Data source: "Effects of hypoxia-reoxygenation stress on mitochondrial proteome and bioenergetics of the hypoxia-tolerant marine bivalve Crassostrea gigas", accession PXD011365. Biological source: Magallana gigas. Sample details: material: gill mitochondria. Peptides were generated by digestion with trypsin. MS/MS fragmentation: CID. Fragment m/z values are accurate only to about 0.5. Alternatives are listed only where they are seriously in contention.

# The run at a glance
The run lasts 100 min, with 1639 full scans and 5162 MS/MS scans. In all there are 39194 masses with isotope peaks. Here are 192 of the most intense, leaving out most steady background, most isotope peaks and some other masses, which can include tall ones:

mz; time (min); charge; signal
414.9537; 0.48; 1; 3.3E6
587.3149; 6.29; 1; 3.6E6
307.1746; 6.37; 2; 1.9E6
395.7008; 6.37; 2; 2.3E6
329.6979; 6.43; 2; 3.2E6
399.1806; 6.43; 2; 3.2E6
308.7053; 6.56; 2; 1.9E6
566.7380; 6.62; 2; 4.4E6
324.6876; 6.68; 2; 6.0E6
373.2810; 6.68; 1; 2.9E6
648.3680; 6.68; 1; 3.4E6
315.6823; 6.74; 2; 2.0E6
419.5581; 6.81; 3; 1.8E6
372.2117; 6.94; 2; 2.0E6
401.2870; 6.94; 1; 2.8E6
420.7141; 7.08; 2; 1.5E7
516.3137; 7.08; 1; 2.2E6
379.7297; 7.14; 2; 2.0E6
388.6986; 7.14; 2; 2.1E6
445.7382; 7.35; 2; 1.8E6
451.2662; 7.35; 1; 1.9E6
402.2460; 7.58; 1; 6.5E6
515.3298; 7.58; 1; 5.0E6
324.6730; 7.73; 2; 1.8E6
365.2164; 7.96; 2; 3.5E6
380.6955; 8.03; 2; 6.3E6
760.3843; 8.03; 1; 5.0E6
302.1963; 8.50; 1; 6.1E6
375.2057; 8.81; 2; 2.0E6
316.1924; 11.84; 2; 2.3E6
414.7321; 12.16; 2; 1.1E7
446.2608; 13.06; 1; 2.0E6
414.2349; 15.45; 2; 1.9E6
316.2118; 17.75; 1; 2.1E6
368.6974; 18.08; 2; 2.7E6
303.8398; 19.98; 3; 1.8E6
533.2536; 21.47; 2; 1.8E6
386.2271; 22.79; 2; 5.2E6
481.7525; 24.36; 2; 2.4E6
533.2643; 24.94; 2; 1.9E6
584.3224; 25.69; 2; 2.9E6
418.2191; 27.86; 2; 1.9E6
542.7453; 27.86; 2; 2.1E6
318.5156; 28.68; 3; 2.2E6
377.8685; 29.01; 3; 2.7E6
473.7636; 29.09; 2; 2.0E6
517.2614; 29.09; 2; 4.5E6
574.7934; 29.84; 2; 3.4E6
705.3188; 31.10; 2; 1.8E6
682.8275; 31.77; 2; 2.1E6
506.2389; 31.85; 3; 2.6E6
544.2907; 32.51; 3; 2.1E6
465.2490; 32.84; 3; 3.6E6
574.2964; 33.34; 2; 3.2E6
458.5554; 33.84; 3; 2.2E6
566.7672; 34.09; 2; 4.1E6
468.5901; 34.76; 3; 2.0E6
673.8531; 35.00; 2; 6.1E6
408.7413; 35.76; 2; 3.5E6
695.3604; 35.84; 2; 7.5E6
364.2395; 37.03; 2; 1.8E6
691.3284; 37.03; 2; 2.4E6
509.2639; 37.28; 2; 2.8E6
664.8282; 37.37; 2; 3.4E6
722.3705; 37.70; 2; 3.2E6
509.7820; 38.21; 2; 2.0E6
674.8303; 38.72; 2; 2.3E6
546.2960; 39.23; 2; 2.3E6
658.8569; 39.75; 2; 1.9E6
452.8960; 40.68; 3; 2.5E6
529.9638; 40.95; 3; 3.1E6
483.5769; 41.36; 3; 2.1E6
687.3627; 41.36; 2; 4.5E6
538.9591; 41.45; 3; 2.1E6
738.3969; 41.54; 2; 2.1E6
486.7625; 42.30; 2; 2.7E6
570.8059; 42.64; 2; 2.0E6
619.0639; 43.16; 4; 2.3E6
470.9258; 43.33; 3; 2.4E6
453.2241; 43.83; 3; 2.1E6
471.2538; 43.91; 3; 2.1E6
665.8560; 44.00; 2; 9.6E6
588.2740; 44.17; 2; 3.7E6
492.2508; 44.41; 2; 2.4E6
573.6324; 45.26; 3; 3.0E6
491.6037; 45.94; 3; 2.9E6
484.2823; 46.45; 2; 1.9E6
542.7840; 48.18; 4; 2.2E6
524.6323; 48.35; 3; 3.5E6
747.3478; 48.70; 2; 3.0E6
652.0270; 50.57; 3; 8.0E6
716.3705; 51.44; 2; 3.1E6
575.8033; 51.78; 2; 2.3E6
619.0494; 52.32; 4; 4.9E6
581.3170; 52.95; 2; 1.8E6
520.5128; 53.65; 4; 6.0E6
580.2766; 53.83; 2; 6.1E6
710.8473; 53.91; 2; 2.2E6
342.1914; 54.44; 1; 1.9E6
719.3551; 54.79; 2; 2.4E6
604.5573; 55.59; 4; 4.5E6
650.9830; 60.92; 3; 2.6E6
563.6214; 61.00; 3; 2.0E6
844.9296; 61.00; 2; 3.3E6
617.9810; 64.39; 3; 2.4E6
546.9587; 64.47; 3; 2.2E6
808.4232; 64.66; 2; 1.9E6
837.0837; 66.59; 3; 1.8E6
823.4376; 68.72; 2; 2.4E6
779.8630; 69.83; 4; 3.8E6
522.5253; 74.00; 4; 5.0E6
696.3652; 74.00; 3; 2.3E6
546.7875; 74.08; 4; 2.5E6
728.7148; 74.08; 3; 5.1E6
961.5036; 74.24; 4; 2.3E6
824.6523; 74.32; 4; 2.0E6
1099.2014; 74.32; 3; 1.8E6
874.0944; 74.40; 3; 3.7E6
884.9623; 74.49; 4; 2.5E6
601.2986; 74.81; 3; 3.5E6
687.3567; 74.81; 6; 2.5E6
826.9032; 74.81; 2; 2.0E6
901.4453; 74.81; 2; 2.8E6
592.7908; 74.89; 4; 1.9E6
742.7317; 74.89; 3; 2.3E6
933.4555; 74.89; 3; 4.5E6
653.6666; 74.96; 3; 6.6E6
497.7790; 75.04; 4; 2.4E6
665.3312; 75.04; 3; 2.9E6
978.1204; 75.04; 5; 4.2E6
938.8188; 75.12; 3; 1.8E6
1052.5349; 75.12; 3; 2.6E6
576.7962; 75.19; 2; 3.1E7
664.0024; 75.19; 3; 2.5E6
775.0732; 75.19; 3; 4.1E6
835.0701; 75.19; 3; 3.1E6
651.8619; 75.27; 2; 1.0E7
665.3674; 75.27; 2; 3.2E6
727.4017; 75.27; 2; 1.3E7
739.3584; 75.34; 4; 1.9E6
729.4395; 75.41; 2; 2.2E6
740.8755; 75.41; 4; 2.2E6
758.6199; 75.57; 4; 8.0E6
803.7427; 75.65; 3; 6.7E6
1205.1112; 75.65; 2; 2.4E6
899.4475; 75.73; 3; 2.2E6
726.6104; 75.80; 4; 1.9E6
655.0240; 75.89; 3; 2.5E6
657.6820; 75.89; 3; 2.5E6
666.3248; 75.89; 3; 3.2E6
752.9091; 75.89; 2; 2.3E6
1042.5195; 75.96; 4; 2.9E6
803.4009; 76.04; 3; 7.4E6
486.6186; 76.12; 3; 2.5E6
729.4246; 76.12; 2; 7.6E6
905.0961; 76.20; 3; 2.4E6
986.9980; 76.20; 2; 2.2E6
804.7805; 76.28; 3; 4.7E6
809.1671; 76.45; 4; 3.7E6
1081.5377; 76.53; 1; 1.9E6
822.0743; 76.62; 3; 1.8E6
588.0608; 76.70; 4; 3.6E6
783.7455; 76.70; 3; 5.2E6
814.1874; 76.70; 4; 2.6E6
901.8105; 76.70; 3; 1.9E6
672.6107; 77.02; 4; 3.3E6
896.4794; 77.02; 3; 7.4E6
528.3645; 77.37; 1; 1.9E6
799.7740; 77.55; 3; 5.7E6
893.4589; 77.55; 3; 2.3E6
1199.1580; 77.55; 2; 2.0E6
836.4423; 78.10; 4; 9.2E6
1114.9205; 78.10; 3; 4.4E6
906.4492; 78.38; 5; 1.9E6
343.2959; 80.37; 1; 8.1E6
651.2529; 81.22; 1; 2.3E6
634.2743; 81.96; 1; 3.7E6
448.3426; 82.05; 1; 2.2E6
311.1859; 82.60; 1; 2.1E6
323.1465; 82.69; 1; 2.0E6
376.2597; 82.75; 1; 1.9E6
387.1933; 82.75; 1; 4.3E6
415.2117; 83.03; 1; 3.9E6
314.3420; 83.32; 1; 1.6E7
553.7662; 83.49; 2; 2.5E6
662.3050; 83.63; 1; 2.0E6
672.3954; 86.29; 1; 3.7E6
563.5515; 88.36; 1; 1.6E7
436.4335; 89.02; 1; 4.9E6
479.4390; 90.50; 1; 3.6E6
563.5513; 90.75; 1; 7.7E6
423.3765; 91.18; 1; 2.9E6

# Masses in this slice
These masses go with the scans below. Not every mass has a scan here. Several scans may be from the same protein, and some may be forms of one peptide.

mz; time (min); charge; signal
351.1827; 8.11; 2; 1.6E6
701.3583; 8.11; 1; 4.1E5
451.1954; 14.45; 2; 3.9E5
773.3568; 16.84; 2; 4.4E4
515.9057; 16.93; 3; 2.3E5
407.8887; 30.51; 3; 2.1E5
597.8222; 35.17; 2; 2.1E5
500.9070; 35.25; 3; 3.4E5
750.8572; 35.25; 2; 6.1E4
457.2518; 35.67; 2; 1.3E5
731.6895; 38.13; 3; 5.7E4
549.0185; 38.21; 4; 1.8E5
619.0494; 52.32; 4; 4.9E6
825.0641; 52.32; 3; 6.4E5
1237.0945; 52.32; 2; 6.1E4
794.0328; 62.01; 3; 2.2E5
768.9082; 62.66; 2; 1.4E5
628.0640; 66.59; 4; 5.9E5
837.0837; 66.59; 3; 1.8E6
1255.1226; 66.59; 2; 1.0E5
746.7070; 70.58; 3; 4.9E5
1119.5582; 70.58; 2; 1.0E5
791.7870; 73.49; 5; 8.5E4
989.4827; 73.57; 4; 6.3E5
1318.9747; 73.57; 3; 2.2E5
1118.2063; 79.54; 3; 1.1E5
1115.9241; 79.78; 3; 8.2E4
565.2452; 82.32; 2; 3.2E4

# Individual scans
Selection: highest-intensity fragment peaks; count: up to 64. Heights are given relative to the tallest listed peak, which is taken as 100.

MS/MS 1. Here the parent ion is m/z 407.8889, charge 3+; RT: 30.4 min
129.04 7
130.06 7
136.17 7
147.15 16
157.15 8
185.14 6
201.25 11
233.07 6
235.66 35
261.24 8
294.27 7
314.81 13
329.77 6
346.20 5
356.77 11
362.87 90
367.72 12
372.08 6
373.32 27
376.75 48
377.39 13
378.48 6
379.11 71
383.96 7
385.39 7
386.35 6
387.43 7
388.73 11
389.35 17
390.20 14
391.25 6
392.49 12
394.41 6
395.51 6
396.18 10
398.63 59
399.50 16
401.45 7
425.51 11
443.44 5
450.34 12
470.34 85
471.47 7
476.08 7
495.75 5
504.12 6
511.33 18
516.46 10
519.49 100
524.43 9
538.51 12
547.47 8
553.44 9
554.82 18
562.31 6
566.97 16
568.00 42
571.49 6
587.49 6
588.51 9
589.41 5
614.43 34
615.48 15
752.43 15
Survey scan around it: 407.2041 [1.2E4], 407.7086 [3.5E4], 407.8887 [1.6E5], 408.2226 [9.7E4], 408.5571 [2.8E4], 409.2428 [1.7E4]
Possible identities: {"SPYKLYPPEK": 0.99}
Protein: ATP synthase subunit b (A0A8W8J0D1, Magallana gigas)
Peak assignments: 136.17 Y immonium, 147.15 y1, 157.15 a2, 185.14 b2, 235.66 y4++, 367.72 b6-H2O++, 373.32 y3, 376.75 b6++, 379.11 y9+++, 425.51 b7++, 470.34 y4, 471.47 y4 iso1, 519.49 y8++, 538.51 b9++, 568.00 y9++, 752.43 b6

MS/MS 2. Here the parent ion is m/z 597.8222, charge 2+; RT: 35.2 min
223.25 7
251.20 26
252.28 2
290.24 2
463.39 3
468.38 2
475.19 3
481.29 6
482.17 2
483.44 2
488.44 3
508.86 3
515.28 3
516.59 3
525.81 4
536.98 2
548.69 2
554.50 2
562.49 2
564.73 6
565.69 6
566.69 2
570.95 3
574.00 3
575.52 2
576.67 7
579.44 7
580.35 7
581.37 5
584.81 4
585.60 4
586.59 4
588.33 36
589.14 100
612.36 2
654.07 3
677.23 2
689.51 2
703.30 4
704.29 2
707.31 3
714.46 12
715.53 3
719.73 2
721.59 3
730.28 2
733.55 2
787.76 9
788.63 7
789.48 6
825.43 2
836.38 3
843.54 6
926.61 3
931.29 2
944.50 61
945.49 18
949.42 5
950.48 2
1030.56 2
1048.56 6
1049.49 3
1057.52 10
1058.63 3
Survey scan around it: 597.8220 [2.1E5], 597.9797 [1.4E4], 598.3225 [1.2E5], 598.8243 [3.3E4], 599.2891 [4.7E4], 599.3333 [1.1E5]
Possible identities: not identified

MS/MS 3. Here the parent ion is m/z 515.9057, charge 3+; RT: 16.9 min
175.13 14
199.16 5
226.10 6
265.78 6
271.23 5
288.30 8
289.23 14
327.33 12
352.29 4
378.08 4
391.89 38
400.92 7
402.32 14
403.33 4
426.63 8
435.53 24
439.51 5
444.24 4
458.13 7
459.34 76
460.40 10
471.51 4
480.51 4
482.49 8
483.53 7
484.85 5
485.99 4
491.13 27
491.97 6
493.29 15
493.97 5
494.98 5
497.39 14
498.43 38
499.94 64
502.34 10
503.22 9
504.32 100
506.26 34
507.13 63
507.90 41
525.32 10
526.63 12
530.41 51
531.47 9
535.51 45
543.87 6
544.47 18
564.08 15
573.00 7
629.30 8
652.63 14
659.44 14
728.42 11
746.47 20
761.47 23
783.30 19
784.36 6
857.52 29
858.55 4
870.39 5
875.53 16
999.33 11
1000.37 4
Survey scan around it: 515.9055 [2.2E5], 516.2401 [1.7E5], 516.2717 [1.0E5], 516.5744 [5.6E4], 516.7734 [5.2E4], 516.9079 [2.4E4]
Possible identities: {"QNYHQESEAGINR": 0.99}
Protein: Ferritin (fer, Q70MM3, Magallana gigas)
Peak assignments: 175.13 y1, 226.10 b2-NH3, 265.78 y5++, 271.23 y2-H2O, 289.23 y2, 391.89 b6-H2O++, 400.92 b6++, 402.32 y3, 403.33 y3 iso1, 435.53 y11+++ or b7-H2O++, 444.24 b7++, 459.34 y4, 460.40 y4 iso1, 493.29 y9-H2O++, 499.94 b8-H2O++, 502.34 y9++, 525.32 b4-H2O, 530.41 y5, 531.47 y5 iso1, 535.51 b9-H2O++, 544.47 b9++, 573.00 b10++, 629.30 b11++, 652.63 y11++, 659.44 y6, 728.42 y7-H2O, 746.47 y7, 857.52 y8-H2O, 858.55 y8-H2O iso1, 870.39 b7-NH3, 875.53 y8

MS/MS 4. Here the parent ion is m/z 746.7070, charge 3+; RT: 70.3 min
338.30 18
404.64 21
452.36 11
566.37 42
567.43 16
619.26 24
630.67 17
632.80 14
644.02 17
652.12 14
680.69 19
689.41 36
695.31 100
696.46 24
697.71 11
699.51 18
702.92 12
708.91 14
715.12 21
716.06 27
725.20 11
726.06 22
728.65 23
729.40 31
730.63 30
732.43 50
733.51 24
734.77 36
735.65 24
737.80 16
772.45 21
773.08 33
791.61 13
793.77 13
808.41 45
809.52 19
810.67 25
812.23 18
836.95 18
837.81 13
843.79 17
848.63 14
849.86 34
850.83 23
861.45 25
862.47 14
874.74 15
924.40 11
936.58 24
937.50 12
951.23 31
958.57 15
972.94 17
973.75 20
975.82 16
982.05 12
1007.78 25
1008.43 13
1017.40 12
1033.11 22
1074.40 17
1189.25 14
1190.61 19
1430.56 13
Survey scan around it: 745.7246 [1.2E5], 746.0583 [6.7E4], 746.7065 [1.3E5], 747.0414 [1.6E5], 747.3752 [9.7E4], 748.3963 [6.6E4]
Possible identities: {"LYDVQIENVDLQLENNYR": 0.99}
Protein: ATP synthase subunit b (A0A8W8J0D1, Magallana gigas)
Peak assignments: 338.30 y2, 452.36 y3, 566.37 y4, 567.43 y4 iso1, 619.26 b5, 632.80 y10++, 652.12 b11++, 689.41 y11++, 695.31 y5, 696.46 y5 iso1, 716.06 b12++, 732.43 b6, 733.51 b6 iso1, 772.45 b13++, 808.41 y6, 809.52 y6 iso1, 810.67 y13++, 836.95 b14++, 861.45 b7, 862.47 b7 iso1, 874.74 y14++, 936.58 y7, 937.50 y7 iso1, 951.23 b16++

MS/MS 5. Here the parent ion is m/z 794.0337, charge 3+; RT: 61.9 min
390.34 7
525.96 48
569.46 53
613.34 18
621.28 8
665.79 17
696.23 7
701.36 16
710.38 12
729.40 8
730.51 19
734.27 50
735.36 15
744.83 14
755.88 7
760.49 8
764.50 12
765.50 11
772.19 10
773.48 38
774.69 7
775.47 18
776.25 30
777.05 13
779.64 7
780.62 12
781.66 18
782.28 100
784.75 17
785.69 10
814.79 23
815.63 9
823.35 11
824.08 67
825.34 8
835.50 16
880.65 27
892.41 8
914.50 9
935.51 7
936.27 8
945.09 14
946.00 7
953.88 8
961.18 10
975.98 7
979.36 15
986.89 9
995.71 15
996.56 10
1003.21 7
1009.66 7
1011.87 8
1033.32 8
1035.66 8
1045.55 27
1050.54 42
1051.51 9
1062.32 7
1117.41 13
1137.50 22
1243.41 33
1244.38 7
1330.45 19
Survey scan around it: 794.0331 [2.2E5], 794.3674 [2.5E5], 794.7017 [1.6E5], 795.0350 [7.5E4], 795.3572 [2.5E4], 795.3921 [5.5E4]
Possible identities: {"TDQFEITGSTYSPDGDLYVGSK": 0.99}
Protein: Calcium-transporting ATPase (A0A8W8KGA5, Magallana gigas)
Peak assignments: 390.34 y4, 525.96 y10++, 569.46 y11++, 613.34 b11-H2O++, 621.28 b5, 665.79 b12++, 701.36 y13++, 734.27 b6, 735.36 b6 iso1, 744.83 y14++, 764.50 y15-H2O++ or y7-NH3, 772.19 b14++, 773.48 y15++, 824.08 y16++, 835.50 b7, 880.65 y17++, 892.41 b8, 914.50 b17++, 935.51 y9-H2O, 945.09 y18++, 979.36 b9, 986.89 b18-H2O++, 1009.66 y19-H2O++, 1045.55 b19++, 1050.54 y10, 1051.51 y10 iso1, 1062.32 b10-H2O, 1117.41 b21++, 1137.50 y11, 1243.41 b11, 1244.38 b11 iso1, 1330.45 b12

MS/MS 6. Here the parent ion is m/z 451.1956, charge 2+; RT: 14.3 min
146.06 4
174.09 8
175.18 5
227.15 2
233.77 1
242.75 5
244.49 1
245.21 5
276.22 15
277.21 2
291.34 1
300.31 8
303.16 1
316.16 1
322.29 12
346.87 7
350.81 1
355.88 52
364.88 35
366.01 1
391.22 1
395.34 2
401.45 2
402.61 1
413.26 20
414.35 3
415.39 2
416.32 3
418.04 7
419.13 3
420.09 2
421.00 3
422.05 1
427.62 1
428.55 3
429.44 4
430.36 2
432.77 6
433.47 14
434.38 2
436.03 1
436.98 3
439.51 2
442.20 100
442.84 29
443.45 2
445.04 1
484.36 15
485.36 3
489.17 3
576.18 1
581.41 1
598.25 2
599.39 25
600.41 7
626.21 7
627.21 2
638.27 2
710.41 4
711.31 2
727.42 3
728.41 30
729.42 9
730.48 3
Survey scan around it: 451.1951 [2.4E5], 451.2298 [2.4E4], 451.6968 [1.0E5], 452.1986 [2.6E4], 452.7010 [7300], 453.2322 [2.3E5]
Possible identities: {"(+42.01)-MEDAHTR": 0.99}
Protein: Calcium-transporting ATPase (A0A8W8KGA5, Magallana gigas)
Peak assignments: 146.06 a1, 174.09 b1, 175.18 y1, 242.75 y4++, 276.22 y2, 300.31 y5++, 355.88 y6-H2O++, 364.88 y6++, 413.26 y3, 414.35 y3 iso1, 418.04 b3, 442.20 precursor-H2O++, 484.36 y4, 485.36 y4 iso1, 489.17 b4, 598.25 a5, 599.39 y5, 600.41 y5 iso1, 626.21 b5, 627.21 b5 iso1, 710.41 y6-H2O, 727.42 b6, 728.41 y6, 729.42 y6 iso1

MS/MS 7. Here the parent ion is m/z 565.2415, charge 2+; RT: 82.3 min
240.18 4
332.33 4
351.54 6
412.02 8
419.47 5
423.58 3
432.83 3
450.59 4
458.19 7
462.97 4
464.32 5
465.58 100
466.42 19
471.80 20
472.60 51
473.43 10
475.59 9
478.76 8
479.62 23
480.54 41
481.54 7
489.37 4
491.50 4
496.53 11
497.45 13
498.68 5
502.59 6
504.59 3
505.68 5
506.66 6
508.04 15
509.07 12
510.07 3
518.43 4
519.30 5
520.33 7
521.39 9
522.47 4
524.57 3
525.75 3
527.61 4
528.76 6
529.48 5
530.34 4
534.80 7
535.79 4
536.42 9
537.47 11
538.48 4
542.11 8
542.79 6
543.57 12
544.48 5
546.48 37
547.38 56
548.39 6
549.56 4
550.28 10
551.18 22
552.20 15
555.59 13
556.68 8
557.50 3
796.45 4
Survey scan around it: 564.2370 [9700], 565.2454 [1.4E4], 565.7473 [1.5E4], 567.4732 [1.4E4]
Possible identities: no confident match

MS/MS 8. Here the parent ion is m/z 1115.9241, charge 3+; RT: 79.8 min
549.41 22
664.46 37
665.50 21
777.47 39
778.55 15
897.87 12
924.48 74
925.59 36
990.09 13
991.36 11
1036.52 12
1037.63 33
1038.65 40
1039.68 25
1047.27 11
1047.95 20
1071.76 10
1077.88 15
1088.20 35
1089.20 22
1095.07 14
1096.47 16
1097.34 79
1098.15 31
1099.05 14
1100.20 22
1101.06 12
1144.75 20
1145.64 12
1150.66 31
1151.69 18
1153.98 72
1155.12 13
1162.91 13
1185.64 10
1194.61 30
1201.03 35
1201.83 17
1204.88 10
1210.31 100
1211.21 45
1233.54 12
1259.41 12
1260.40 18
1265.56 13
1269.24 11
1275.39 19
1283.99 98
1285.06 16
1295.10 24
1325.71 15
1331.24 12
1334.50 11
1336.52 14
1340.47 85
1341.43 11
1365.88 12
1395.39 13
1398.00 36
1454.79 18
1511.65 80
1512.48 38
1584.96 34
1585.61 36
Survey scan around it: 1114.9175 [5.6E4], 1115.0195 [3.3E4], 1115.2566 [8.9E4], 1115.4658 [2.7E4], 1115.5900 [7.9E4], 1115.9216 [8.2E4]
Possible identities: no reliable match

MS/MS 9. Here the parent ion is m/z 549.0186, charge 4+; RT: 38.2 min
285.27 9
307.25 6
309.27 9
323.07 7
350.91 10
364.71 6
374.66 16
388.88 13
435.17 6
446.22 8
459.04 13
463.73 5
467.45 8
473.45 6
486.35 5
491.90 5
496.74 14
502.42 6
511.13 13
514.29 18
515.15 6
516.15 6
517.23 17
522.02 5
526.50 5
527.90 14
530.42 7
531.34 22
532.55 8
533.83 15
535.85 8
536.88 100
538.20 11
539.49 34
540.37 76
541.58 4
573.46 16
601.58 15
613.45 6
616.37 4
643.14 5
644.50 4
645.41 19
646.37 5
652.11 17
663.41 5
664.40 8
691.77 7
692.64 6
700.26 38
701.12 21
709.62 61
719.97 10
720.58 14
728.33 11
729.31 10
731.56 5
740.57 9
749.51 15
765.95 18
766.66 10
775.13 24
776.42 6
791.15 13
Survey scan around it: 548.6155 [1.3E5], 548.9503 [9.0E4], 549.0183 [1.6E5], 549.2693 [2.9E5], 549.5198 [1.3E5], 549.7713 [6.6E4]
Possible identities: {"IRDEMMDTETEKTPLQQK": 0.99}
Protein: Calcium-transporting ATPase (A0A8W8KGA5, Magallana gigas)
Peak assignments: 388.88 b6++, 446.22 b7++, 496.74 b8++, 514.29 b4, 515.15 b4 iso1, 536.88 y9++, 601.58 y10++, 613.45 y5, 645.41 b5, 646.37 b5 iso1, 652.11 y11++, 709.62 y12++, 740.57 b12++, 775.13 y13++, 776.42 b6, 791.15 b13++

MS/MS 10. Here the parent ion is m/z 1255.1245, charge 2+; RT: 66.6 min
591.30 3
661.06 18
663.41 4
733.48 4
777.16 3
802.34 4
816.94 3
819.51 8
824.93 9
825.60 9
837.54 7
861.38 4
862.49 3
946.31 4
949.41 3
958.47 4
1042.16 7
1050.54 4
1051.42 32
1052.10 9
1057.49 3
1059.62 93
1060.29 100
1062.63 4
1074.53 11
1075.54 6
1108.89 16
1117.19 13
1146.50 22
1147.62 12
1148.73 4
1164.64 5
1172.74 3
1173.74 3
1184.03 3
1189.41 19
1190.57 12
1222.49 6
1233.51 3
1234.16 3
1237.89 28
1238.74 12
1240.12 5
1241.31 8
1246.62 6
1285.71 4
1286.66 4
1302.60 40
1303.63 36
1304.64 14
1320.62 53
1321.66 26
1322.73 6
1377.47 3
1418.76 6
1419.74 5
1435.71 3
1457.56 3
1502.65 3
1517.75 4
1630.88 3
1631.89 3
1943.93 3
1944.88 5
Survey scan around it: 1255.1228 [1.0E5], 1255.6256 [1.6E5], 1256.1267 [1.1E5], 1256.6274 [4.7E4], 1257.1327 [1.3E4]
Possible identities: {"LYDVQIENVDLQLENNYRDR": 0.90}
Protein: ATP synthase subunit b (A0A8W8J0D1, Magallana gigas)
Peak assignments: 661.06 y10++, 824.93 y13++, 861.38 b7, 949.41 y7-NH3, 958.47 b8-NH3, 1057.49 b9-NH3, 1059.62 y17++, 1074.53 b9, 1075.54 b9 iso1, 1117.19 y18++, 1285.71 b11-NH3, 1286.66 b11-NH3 iso1, 1302.60 b11, 1303.63 b11 iso1, 1320.62 y10, 1321.66 y10 iso1, 1435.71 y11, 1517.75 y12-NH3, 1630.88 y13-H2O

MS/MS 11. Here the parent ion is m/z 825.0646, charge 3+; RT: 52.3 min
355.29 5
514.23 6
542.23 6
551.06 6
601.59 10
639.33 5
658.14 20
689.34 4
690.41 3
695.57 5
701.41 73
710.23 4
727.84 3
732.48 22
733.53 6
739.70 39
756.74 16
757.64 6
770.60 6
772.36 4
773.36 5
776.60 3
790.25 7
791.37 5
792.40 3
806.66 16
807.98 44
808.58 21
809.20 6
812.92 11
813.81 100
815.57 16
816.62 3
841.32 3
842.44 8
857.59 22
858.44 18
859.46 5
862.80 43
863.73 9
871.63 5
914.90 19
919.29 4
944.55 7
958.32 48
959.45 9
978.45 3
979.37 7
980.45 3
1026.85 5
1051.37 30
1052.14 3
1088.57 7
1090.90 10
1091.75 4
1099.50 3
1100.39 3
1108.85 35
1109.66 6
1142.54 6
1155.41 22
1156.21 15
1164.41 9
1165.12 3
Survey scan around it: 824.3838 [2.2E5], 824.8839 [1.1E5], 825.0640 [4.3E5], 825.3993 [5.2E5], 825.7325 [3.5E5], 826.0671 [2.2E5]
Possible identities: {"QEDWSNVHYLTRPDLSQQEK": 0.99}
Protein: ATP synthase subunit b (A0A8W8J0D1, Magallana gigas)
Peak assignments: 514.23 y4-H2O, 542.23 b4-NH3, 601.59 y10++, 658.14 y11++, 701.41 y17+++, 732.48 y6, 733.53 y6 iso1, 739.70 y12++ or y18+++, 756.74 b12-H2O++ or b12-NH3++, 807.98 y13++, 813.81 b13++, 841.32 b7-H2O, 857.59 y14++, 871.63 b14++, 914.90 y15++, 944.55 y8, 958.32 y16++, 978.45 b8-H2O, 979.37 b8-NH3, 980.45 b8-NH3 iso1, 1051.37 y17++, 1090.90 b18-H2O++ or b18-NH3++, 1108.85 y18++, 1142.54 b9-NH3, 1155.41 b19-H2O++ or b19-NH3++, 1164.41 b19++ or y19-H2O++

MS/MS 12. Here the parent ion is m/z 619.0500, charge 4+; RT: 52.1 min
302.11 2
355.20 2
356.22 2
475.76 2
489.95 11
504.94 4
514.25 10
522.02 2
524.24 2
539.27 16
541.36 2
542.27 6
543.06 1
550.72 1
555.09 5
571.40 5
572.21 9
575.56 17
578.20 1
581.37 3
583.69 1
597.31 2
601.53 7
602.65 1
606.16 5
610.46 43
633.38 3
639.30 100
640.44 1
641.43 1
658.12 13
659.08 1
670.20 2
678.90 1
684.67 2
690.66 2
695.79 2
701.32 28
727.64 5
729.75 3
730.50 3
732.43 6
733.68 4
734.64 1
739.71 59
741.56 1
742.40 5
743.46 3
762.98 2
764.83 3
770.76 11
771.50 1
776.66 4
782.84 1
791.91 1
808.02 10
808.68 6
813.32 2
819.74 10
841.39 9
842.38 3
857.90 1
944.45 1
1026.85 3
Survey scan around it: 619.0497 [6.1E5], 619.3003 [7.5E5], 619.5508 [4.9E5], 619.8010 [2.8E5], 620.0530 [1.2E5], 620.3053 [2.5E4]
Same neutral mass as scan 11, in a different charge state and at about the same time. Shared peaks include scan 11's y6, y11++, y13++ and y17+++.
Possible identities: {"QEDWSNVHYLTRPDLSQQEK": 0.99}
Protein: ATP synthase subunit b (A0A8W8J0D1, Magallana gigas)
Peak assignments: 355.20 b3-H2O, 489.95 b8-H2O++, 514.25 y4-H2O, 539.27 y13+++, 572.21 y14+++, 610.46 y15+++, 639.30 y16+++, 658.12 y11++, 701.32 y17+++, 732.43 y6, 739.71 y12++ or y18+++, 808.02 y13++, 841.39 b7-H2O

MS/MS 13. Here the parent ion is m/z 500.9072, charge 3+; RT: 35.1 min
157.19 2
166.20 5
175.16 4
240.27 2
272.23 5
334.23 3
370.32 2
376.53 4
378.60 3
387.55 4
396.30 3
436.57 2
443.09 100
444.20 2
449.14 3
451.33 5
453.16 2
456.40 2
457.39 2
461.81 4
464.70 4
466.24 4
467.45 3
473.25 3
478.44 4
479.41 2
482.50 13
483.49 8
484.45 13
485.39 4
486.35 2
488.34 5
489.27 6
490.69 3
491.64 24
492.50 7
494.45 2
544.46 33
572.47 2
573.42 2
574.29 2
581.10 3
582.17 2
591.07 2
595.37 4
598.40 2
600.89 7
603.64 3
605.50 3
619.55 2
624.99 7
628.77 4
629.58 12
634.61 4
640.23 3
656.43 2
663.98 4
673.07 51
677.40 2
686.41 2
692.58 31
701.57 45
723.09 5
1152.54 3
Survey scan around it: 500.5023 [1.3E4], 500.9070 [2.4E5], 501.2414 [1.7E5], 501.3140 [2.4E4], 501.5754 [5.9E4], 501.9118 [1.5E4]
Possible identities: {"VGSGLGEYEYDRR": 0.99}
Protein: Ferritin (fer, Q70MM3, Magallana gigas)
Peak assignments: 175.16 y1, 396.30 b5-H2O, 451.33 y6++, 544.46 y8++, 600.89 y9++, 629.58 y10++, 673.07 y11++, 692.58 y12-H2O++, 701.57 y12++

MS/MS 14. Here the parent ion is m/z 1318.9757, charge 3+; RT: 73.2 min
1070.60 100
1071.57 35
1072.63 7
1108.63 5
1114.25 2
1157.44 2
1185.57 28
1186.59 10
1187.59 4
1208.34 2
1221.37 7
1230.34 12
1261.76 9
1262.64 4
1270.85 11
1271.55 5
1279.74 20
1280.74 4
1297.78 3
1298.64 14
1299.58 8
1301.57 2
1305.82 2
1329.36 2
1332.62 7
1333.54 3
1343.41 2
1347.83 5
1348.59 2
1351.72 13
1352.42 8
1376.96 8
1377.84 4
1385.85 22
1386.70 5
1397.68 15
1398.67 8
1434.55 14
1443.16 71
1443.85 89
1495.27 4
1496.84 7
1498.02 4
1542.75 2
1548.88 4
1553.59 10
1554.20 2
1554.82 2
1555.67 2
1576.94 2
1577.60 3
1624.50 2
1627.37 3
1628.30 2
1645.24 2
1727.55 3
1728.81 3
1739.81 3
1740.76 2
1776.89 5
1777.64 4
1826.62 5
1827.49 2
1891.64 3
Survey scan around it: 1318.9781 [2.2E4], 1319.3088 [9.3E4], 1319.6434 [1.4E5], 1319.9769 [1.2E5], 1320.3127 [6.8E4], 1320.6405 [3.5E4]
Possible identities: {"NTTSVQATGSKGEAPLWNEEDGWVVLDPPSDTAVVER": 0.90}
Protein: ATP synthase subunit b (A0A8W8J0D1, Magallana gigas)
Peak assignments: 1070.60 y10, 1071.57 y10 iso1, 1108.63 b21++, 1185.57 y11, 1186.59 y11 iso1, 1230.34 b23++, 1261.76 b13, 1262.64 b13 iso1, 1270.85 b24-H2O++, 1279.74 b24++, 1298.64 y12, 1299.58 y12 iso1, 1332.62 b14, 1333.54 b14 iso1, 1347.83 y24++, 1376.96 b26-H2O++, 1385.85 b26++, 1397.68 y13, 1398.67 y13 iso1, 1443.16 b27++, 1496.84 y14, 1498.02 y14 iso1, 1542.75 b16, 1576.94 y29++, 1627.37 y30++, 1728.81 b17, 1739.81 y16, 1740.76 y16 iso1

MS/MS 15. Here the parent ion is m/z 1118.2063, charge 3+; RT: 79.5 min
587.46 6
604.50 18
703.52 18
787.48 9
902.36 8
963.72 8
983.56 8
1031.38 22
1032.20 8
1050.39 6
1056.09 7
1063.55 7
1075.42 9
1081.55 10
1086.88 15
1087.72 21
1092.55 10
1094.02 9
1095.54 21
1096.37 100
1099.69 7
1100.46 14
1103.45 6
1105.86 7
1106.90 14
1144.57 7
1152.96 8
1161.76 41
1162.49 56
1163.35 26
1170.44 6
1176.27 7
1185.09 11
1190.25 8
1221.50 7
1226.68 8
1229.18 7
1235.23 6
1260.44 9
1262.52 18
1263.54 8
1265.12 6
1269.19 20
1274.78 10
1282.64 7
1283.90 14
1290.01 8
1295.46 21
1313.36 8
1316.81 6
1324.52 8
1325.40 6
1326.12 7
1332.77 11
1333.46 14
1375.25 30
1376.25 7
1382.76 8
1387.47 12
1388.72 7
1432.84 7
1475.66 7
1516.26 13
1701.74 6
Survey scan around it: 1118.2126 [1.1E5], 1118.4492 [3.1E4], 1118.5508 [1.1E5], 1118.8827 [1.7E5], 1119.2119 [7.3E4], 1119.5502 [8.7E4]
Possible identities: {"TFVQLVVDEMPGADSFDYFVEFLVNSVER": 0.90}
Protein: EF-hand domain-containing protein (A0A8W8JXS6, Magallana gigas)
Peak assignments: 604.50 y5, 703.52 y6, 787.48 b7, 902.36 b8, 983.56 y16++, 1031.38 b9, 1032.20 b9 iso1, 1075.42 y9-NH3, 1081.55 b19++, 1092.55 y9, 1096.37 y19++, 1144.57 b10-H2O, 1161.76 y20++, 1162.49 b10, 1163.35 b10 iso1, 1269.19 b22++, 1283.90 y22++, 1333.46 y23++, 1375.25 b24++, 1382.76 y24++, 1387.47 b13, 1475.66 b26++, 1516.26 b27-H2O++

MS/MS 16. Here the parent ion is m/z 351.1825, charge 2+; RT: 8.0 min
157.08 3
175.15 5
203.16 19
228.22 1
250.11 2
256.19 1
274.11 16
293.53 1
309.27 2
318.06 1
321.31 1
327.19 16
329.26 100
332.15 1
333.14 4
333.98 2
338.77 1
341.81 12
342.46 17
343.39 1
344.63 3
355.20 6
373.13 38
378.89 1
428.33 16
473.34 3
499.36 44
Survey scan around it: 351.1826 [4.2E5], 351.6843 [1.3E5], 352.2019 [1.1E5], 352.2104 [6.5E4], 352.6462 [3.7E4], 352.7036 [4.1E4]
Possible identities: {"SDAVPGR": 0.95}
Protein: Cytochrome c oxidase subunit 2 (COX2, A0A0G2R561, Magallana gigas)
Peak assignments: 157.08 y1-H2O, 203.16 b2, 274.11 b3, 329.26 y3, 342.46 precursor-H2O++, 355.20 b4-H2O, 373.13 b4, 428.33 y4, 499.36 y5

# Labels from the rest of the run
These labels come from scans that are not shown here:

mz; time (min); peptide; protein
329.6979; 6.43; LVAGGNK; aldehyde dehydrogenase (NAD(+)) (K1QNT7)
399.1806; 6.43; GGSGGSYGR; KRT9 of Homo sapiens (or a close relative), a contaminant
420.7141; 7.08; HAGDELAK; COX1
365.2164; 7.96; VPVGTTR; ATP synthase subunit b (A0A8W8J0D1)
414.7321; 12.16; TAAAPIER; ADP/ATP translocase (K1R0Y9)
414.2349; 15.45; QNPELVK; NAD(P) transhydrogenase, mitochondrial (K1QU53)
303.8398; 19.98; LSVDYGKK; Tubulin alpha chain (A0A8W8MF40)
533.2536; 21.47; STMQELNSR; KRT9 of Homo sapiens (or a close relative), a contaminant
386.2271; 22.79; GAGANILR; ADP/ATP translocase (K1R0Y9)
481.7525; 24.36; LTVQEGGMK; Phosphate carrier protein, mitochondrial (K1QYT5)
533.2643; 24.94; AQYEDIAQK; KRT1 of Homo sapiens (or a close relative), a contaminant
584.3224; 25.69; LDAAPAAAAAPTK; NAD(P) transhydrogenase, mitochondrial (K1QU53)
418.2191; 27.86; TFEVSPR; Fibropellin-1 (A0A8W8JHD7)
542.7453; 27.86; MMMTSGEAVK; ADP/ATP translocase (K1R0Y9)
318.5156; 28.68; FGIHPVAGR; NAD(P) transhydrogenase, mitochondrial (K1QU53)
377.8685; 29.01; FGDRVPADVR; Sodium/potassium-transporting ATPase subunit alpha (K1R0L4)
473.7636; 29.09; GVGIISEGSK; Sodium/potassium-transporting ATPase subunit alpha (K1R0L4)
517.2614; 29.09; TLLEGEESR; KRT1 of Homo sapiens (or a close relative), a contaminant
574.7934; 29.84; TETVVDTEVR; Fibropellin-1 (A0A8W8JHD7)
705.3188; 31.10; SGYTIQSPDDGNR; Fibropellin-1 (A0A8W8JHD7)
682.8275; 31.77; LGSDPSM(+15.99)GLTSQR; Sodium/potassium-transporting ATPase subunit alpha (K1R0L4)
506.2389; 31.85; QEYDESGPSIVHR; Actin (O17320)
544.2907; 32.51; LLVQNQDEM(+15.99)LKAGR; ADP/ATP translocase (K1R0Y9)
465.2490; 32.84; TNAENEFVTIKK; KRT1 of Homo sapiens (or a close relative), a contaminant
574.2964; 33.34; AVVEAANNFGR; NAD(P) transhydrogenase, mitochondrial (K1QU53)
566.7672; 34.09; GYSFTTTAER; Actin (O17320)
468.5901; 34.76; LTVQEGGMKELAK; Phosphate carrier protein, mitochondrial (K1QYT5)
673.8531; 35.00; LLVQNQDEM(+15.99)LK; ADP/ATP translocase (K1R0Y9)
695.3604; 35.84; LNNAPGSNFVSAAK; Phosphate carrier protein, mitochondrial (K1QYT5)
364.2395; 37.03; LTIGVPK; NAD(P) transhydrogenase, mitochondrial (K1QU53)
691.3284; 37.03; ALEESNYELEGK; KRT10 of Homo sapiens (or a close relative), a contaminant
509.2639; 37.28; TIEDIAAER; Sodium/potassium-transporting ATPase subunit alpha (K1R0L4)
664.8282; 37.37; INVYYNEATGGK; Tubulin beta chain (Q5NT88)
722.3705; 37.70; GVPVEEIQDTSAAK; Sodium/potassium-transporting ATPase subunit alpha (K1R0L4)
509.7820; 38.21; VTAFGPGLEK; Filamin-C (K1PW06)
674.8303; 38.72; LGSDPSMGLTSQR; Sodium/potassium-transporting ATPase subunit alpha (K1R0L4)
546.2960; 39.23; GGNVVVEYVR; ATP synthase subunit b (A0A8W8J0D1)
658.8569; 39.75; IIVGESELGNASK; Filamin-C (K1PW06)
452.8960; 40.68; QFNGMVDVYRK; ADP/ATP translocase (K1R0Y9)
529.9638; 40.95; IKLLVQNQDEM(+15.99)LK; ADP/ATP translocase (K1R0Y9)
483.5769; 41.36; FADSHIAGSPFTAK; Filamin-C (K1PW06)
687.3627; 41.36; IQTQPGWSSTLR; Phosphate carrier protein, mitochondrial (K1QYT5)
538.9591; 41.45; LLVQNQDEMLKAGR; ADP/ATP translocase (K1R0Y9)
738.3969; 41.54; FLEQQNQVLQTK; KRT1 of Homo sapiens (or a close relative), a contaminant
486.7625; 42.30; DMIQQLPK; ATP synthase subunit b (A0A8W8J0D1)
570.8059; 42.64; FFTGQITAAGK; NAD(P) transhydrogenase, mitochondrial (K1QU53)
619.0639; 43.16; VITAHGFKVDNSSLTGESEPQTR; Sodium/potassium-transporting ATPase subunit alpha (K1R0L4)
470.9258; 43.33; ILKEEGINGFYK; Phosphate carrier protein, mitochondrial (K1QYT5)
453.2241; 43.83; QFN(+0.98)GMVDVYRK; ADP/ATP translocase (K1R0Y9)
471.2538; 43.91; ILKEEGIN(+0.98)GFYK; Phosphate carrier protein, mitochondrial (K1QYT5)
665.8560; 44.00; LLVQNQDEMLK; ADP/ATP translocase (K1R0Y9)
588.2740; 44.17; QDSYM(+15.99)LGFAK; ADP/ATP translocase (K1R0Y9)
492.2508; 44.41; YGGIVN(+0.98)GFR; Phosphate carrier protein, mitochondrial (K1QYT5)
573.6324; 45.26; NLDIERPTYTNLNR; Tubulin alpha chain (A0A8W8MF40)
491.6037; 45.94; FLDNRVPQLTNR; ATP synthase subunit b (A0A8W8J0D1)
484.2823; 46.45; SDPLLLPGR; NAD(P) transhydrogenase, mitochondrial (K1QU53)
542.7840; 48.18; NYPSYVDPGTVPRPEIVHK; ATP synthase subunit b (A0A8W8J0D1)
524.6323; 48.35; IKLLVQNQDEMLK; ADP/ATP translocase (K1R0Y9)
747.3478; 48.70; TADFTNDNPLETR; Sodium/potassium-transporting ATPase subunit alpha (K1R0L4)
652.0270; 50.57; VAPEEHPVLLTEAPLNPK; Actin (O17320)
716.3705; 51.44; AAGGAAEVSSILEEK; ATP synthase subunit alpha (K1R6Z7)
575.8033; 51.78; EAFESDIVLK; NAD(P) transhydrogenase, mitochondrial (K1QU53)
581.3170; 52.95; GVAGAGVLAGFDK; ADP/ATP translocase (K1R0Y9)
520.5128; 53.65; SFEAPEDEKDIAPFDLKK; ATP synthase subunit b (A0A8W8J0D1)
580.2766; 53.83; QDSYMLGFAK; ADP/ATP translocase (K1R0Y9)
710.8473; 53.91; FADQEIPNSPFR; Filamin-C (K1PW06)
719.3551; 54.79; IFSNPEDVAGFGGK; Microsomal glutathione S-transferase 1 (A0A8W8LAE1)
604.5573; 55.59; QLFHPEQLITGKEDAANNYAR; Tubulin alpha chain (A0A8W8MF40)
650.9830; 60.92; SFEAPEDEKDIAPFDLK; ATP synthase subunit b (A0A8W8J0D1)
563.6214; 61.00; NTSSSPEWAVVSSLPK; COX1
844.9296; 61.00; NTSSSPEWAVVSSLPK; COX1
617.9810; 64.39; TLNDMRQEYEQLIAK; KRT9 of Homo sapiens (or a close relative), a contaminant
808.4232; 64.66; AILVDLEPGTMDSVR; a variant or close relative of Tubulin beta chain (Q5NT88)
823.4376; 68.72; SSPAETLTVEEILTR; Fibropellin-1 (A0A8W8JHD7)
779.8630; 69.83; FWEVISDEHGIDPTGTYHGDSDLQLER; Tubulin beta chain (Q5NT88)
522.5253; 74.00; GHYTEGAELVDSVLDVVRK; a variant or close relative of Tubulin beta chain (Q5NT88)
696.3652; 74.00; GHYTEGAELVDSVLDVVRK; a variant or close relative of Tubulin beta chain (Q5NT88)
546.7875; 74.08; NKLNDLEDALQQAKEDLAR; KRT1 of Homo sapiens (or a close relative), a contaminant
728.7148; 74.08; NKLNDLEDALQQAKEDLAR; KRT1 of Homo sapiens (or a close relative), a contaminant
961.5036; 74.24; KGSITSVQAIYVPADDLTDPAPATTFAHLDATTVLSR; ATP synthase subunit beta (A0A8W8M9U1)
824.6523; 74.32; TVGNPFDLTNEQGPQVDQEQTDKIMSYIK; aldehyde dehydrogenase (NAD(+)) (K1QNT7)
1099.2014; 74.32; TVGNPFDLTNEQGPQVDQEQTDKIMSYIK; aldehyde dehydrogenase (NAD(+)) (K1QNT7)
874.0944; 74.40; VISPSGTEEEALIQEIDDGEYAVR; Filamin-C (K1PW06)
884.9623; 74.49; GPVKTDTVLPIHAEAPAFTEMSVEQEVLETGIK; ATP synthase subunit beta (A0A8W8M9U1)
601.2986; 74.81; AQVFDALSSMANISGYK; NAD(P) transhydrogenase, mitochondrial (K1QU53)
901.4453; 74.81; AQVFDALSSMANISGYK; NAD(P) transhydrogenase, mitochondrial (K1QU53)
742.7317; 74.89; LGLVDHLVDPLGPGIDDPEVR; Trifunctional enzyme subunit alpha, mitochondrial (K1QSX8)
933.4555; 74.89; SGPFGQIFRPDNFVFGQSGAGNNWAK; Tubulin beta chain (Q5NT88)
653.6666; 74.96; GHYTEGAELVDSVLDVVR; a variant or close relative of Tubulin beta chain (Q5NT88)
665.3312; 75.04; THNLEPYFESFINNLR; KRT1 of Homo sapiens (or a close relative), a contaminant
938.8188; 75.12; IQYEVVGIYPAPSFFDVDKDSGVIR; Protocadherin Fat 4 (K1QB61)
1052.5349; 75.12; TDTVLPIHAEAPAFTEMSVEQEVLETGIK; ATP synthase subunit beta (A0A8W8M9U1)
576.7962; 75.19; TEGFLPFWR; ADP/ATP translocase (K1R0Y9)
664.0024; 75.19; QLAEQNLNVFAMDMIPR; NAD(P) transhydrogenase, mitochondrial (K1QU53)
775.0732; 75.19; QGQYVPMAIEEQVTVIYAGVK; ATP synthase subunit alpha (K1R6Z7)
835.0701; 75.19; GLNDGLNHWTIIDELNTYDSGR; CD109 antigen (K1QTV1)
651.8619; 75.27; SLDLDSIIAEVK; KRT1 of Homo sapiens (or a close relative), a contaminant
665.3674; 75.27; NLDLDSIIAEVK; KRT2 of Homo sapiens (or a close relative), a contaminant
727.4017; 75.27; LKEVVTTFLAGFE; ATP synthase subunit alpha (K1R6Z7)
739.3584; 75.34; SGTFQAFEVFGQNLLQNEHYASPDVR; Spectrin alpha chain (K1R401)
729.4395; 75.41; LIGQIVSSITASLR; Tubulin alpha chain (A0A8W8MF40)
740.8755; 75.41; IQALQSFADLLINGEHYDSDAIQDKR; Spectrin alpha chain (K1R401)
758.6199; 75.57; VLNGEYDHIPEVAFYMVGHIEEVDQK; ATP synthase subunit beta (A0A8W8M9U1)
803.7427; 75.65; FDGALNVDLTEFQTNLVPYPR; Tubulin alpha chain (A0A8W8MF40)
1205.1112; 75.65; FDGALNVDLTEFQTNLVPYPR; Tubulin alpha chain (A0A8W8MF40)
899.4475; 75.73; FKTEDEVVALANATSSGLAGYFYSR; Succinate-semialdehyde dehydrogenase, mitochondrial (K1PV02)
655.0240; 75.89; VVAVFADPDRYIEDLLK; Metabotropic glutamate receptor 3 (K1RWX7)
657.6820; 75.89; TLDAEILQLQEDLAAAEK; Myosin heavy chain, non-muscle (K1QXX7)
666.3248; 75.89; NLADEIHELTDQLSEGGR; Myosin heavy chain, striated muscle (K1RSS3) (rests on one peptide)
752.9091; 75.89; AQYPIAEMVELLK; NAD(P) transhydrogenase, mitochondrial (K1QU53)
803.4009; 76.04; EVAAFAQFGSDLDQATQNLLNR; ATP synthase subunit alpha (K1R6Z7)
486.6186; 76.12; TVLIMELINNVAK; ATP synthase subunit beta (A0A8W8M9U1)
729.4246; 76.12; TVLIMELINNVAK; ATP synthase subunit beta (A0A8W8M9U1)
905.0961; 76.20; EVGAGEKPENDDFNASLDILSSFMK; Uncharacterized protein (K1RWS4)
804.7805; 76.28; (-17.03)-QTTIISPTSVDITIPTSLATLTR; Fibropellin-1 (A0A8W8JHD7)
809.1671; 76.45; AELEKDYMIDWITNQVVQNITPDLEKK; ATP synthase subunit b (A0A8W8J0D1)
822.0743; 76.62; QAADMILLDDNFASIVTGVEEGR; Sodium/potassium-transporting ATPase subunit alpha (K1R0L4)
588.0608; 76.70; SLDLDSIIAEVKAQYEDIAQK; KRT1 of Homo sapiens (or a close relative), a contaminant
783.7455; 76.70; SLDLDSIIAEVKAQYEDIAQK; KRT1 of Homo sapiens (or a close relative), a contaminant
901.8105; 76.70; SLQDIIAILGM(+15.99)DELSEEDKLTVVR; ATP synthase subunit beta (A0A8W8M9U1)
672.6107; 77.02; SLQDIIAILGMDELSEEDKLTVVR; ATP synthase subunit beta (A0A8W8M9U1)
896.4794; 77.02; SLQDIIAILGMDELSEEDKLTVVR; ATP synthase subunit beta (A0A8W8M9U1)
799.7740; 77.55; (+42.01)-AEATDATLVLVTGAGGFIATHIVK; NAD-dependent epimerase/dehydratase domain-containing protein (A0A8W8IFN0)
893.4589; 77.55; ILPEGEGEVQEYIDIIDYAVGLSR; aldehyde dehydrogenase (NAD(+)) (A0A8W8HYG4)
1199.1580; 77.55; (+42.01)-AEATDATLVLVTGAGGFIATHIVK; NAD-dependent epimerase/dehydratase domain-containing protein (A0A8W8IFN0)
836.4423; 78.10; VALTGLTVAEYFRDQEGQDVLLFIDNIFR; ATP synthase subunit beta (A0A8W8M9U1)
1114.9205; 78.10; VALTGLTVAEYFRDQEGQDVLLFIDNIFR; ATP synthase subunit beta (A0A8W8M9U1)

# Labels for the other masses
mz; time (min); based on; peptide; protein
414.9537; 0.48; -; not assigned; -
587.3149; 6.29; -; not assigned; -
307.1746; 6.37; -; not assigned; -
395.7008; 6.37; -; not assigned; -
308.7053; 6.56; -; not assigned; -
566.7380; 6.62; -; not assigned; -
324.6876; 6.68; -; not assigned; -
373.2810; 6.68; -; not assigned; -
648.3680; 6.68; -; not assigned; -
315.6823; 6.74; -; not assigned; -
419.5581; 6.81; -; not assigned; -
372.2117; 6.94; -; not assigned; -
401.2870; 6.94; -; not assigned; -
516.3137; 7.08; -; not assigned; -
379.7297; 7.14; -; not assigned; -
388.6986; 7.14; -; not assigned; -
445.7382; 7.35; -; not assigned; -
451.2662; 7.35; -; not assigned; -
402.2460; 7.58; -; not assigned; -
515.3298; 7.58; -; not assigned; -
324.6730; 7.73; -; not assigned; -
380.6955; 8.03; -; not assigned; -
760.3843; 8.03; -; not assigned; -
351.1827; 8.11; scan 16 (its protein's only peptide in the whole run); SDAVPGR; COX2 (rests on one peptide)
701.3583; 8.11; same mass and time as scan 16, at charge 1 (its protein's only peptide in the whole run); SDAVPGR; COX2 (rests on one peptide)
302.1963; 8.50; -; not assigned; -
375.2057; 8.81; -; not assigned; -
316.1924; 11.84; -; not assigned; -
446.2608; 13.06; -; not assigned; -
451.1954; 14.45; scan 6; (+42.01)-MEDAHTR; Calcium-transporting ATPase (A0A8W8KGA5)
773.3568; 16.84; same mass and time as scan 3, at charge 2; QNYHQESEAGINR; fer
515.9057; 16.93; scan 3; QNYHQESEAGINR; fer
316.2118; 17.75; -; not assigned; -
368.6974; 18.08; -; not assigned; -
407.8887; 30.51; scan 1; SPYKLYPPEK; ATP synthase subunit b (A0A8W8J0D1)
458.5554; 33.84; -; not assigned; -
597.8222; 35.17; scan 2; not assigned; -
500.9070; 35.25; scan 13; VGSGLGEYEYDRR; fer
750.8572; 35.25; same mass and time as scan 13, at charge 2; VGSGLGEYEYDRR; fer
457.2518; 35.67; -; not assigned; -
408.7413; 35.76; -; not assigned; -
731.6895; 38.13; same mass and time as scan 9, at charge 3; IRDEMMDTETEKTPLQQK; Calcium-transporting ATPase (A0A8W8KGA5)
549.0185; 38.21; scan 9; IRDEMMDTETEKTPLQQK; Calcium-transporting ATPase (A0A8W8KGA5)
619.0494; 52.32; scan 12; QEDWSNVHYLTRPDLSQQEK; ATP synthase subunit b (A0A8W8J0D1)
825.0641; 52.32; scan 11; QEDWSNVHYLTRPDLSQQEK; ATP synthase subunit b (A0A8W8J0D1)
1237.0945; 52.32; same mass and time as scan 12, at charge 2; QEDWSNVHYLTRPDLSQQEK; ATP synthase subunit b (A0A8W8J0D1)
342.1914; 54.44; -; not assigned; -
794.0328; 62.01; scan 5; TDQFEITGSTYSPDGDLYVGSK; Calcium-transporting ATPase (A0A8W8KGA5)
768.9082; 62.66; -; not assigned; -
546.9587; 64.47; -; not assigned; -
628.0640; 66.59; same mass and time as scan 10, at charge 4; LYDVQIENVDLQLENNYRDR; ATP synthase subunit b (A0A8W8J0D1)
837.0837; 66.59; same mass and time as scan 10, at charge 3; LYDVQIENVDLQLENNYRDR; ATP synthase subunit b (A0A8W8J0D1)
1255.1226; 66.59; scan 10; LYDVQIENVDLQLENNYRDR; ATP synthase subunit b (A0A8W8J0D1)
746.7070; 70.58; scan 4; LYDVQIENVDLQLENNYR; ATP synthase subunit b (A0A8W8J0D1)
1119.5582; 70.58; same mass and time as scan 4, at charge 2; LYDVQIENVDLQLENNYR; ATP synthase subunit b (A0A8W8J0D1)
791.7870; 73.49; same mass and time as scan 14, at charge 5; NTTSVQATGSKGEAPLWNEEDGWVVLDPPSDTAVVER; ATP synthase subunit b (A0A8W8J0D1)
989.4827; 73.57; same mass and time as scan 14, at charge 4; NTTSVQATGSKGEAPLWNEEDGWVVLDPPSDTAVVER; ATP synthase subunit b (A0A8W8J0D1)
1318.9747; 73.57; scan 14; NTTSVQATGSKGEAPLWNEEDGWVVLDPPSDTAVVER; ATP synthase subunit b (A0A8W8J0D1)
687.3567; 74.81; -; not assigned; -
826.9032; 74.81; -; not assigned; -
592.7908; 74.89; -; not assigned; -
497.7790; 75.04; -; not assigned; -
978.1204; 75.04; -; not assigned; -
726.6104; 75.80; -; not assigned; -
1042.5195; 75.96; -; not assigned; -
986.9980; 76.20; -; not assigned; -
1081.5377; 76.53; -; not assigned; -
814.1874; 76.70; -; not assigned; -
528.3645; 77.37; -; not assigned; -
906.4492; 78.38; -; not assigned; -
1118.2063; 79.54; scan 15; TFVQLVVDEMPGADSFDYFVEFLVNSVER; EF-hand domain-containing protein (A0A8W8JXS6)
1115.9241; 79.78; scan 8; not assigned; -
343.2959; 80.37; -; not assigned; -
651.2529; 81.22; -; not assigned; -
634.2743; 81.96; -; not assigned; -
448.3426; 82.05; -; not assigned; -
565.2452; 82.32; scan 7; not assigned; -
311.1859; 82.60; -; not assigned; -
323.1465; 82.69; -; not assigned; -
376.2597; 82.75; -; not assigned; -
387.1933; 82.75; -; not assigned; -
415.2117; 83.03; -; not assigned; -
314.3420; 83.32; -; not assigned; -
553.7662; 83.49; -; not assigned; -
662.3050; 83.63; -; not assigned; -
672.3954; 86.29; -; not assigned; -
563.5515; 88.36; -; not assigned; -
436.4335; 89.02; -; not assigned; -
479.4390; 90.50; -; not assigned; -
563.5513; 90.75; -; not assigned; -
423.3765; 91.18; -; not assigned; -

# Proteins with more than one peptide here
- Scans 1, 4, 10, 11, 12 and 14: 5 peptides of ATP synthase subunit b (A0A8W8J0D1, Magallana gigas). These scans cover residues 32-68, 72-91, 100-109 and 302-321 of its 388 residues.
- Scans 3 and 13: 2 peptides of Ferritin (fer, Q70MM3, Magallana gigas). These scans cover residues 8-20 and 156-168 of its 171 residues.
- Scans 5, 6 and 9: 3 peptides of Calcium-transporting ATPase (A0A8W8KGA5, Magallana gigas). These scans cover residues 1-7, 235-252 and 379-400 of its 1020 residues.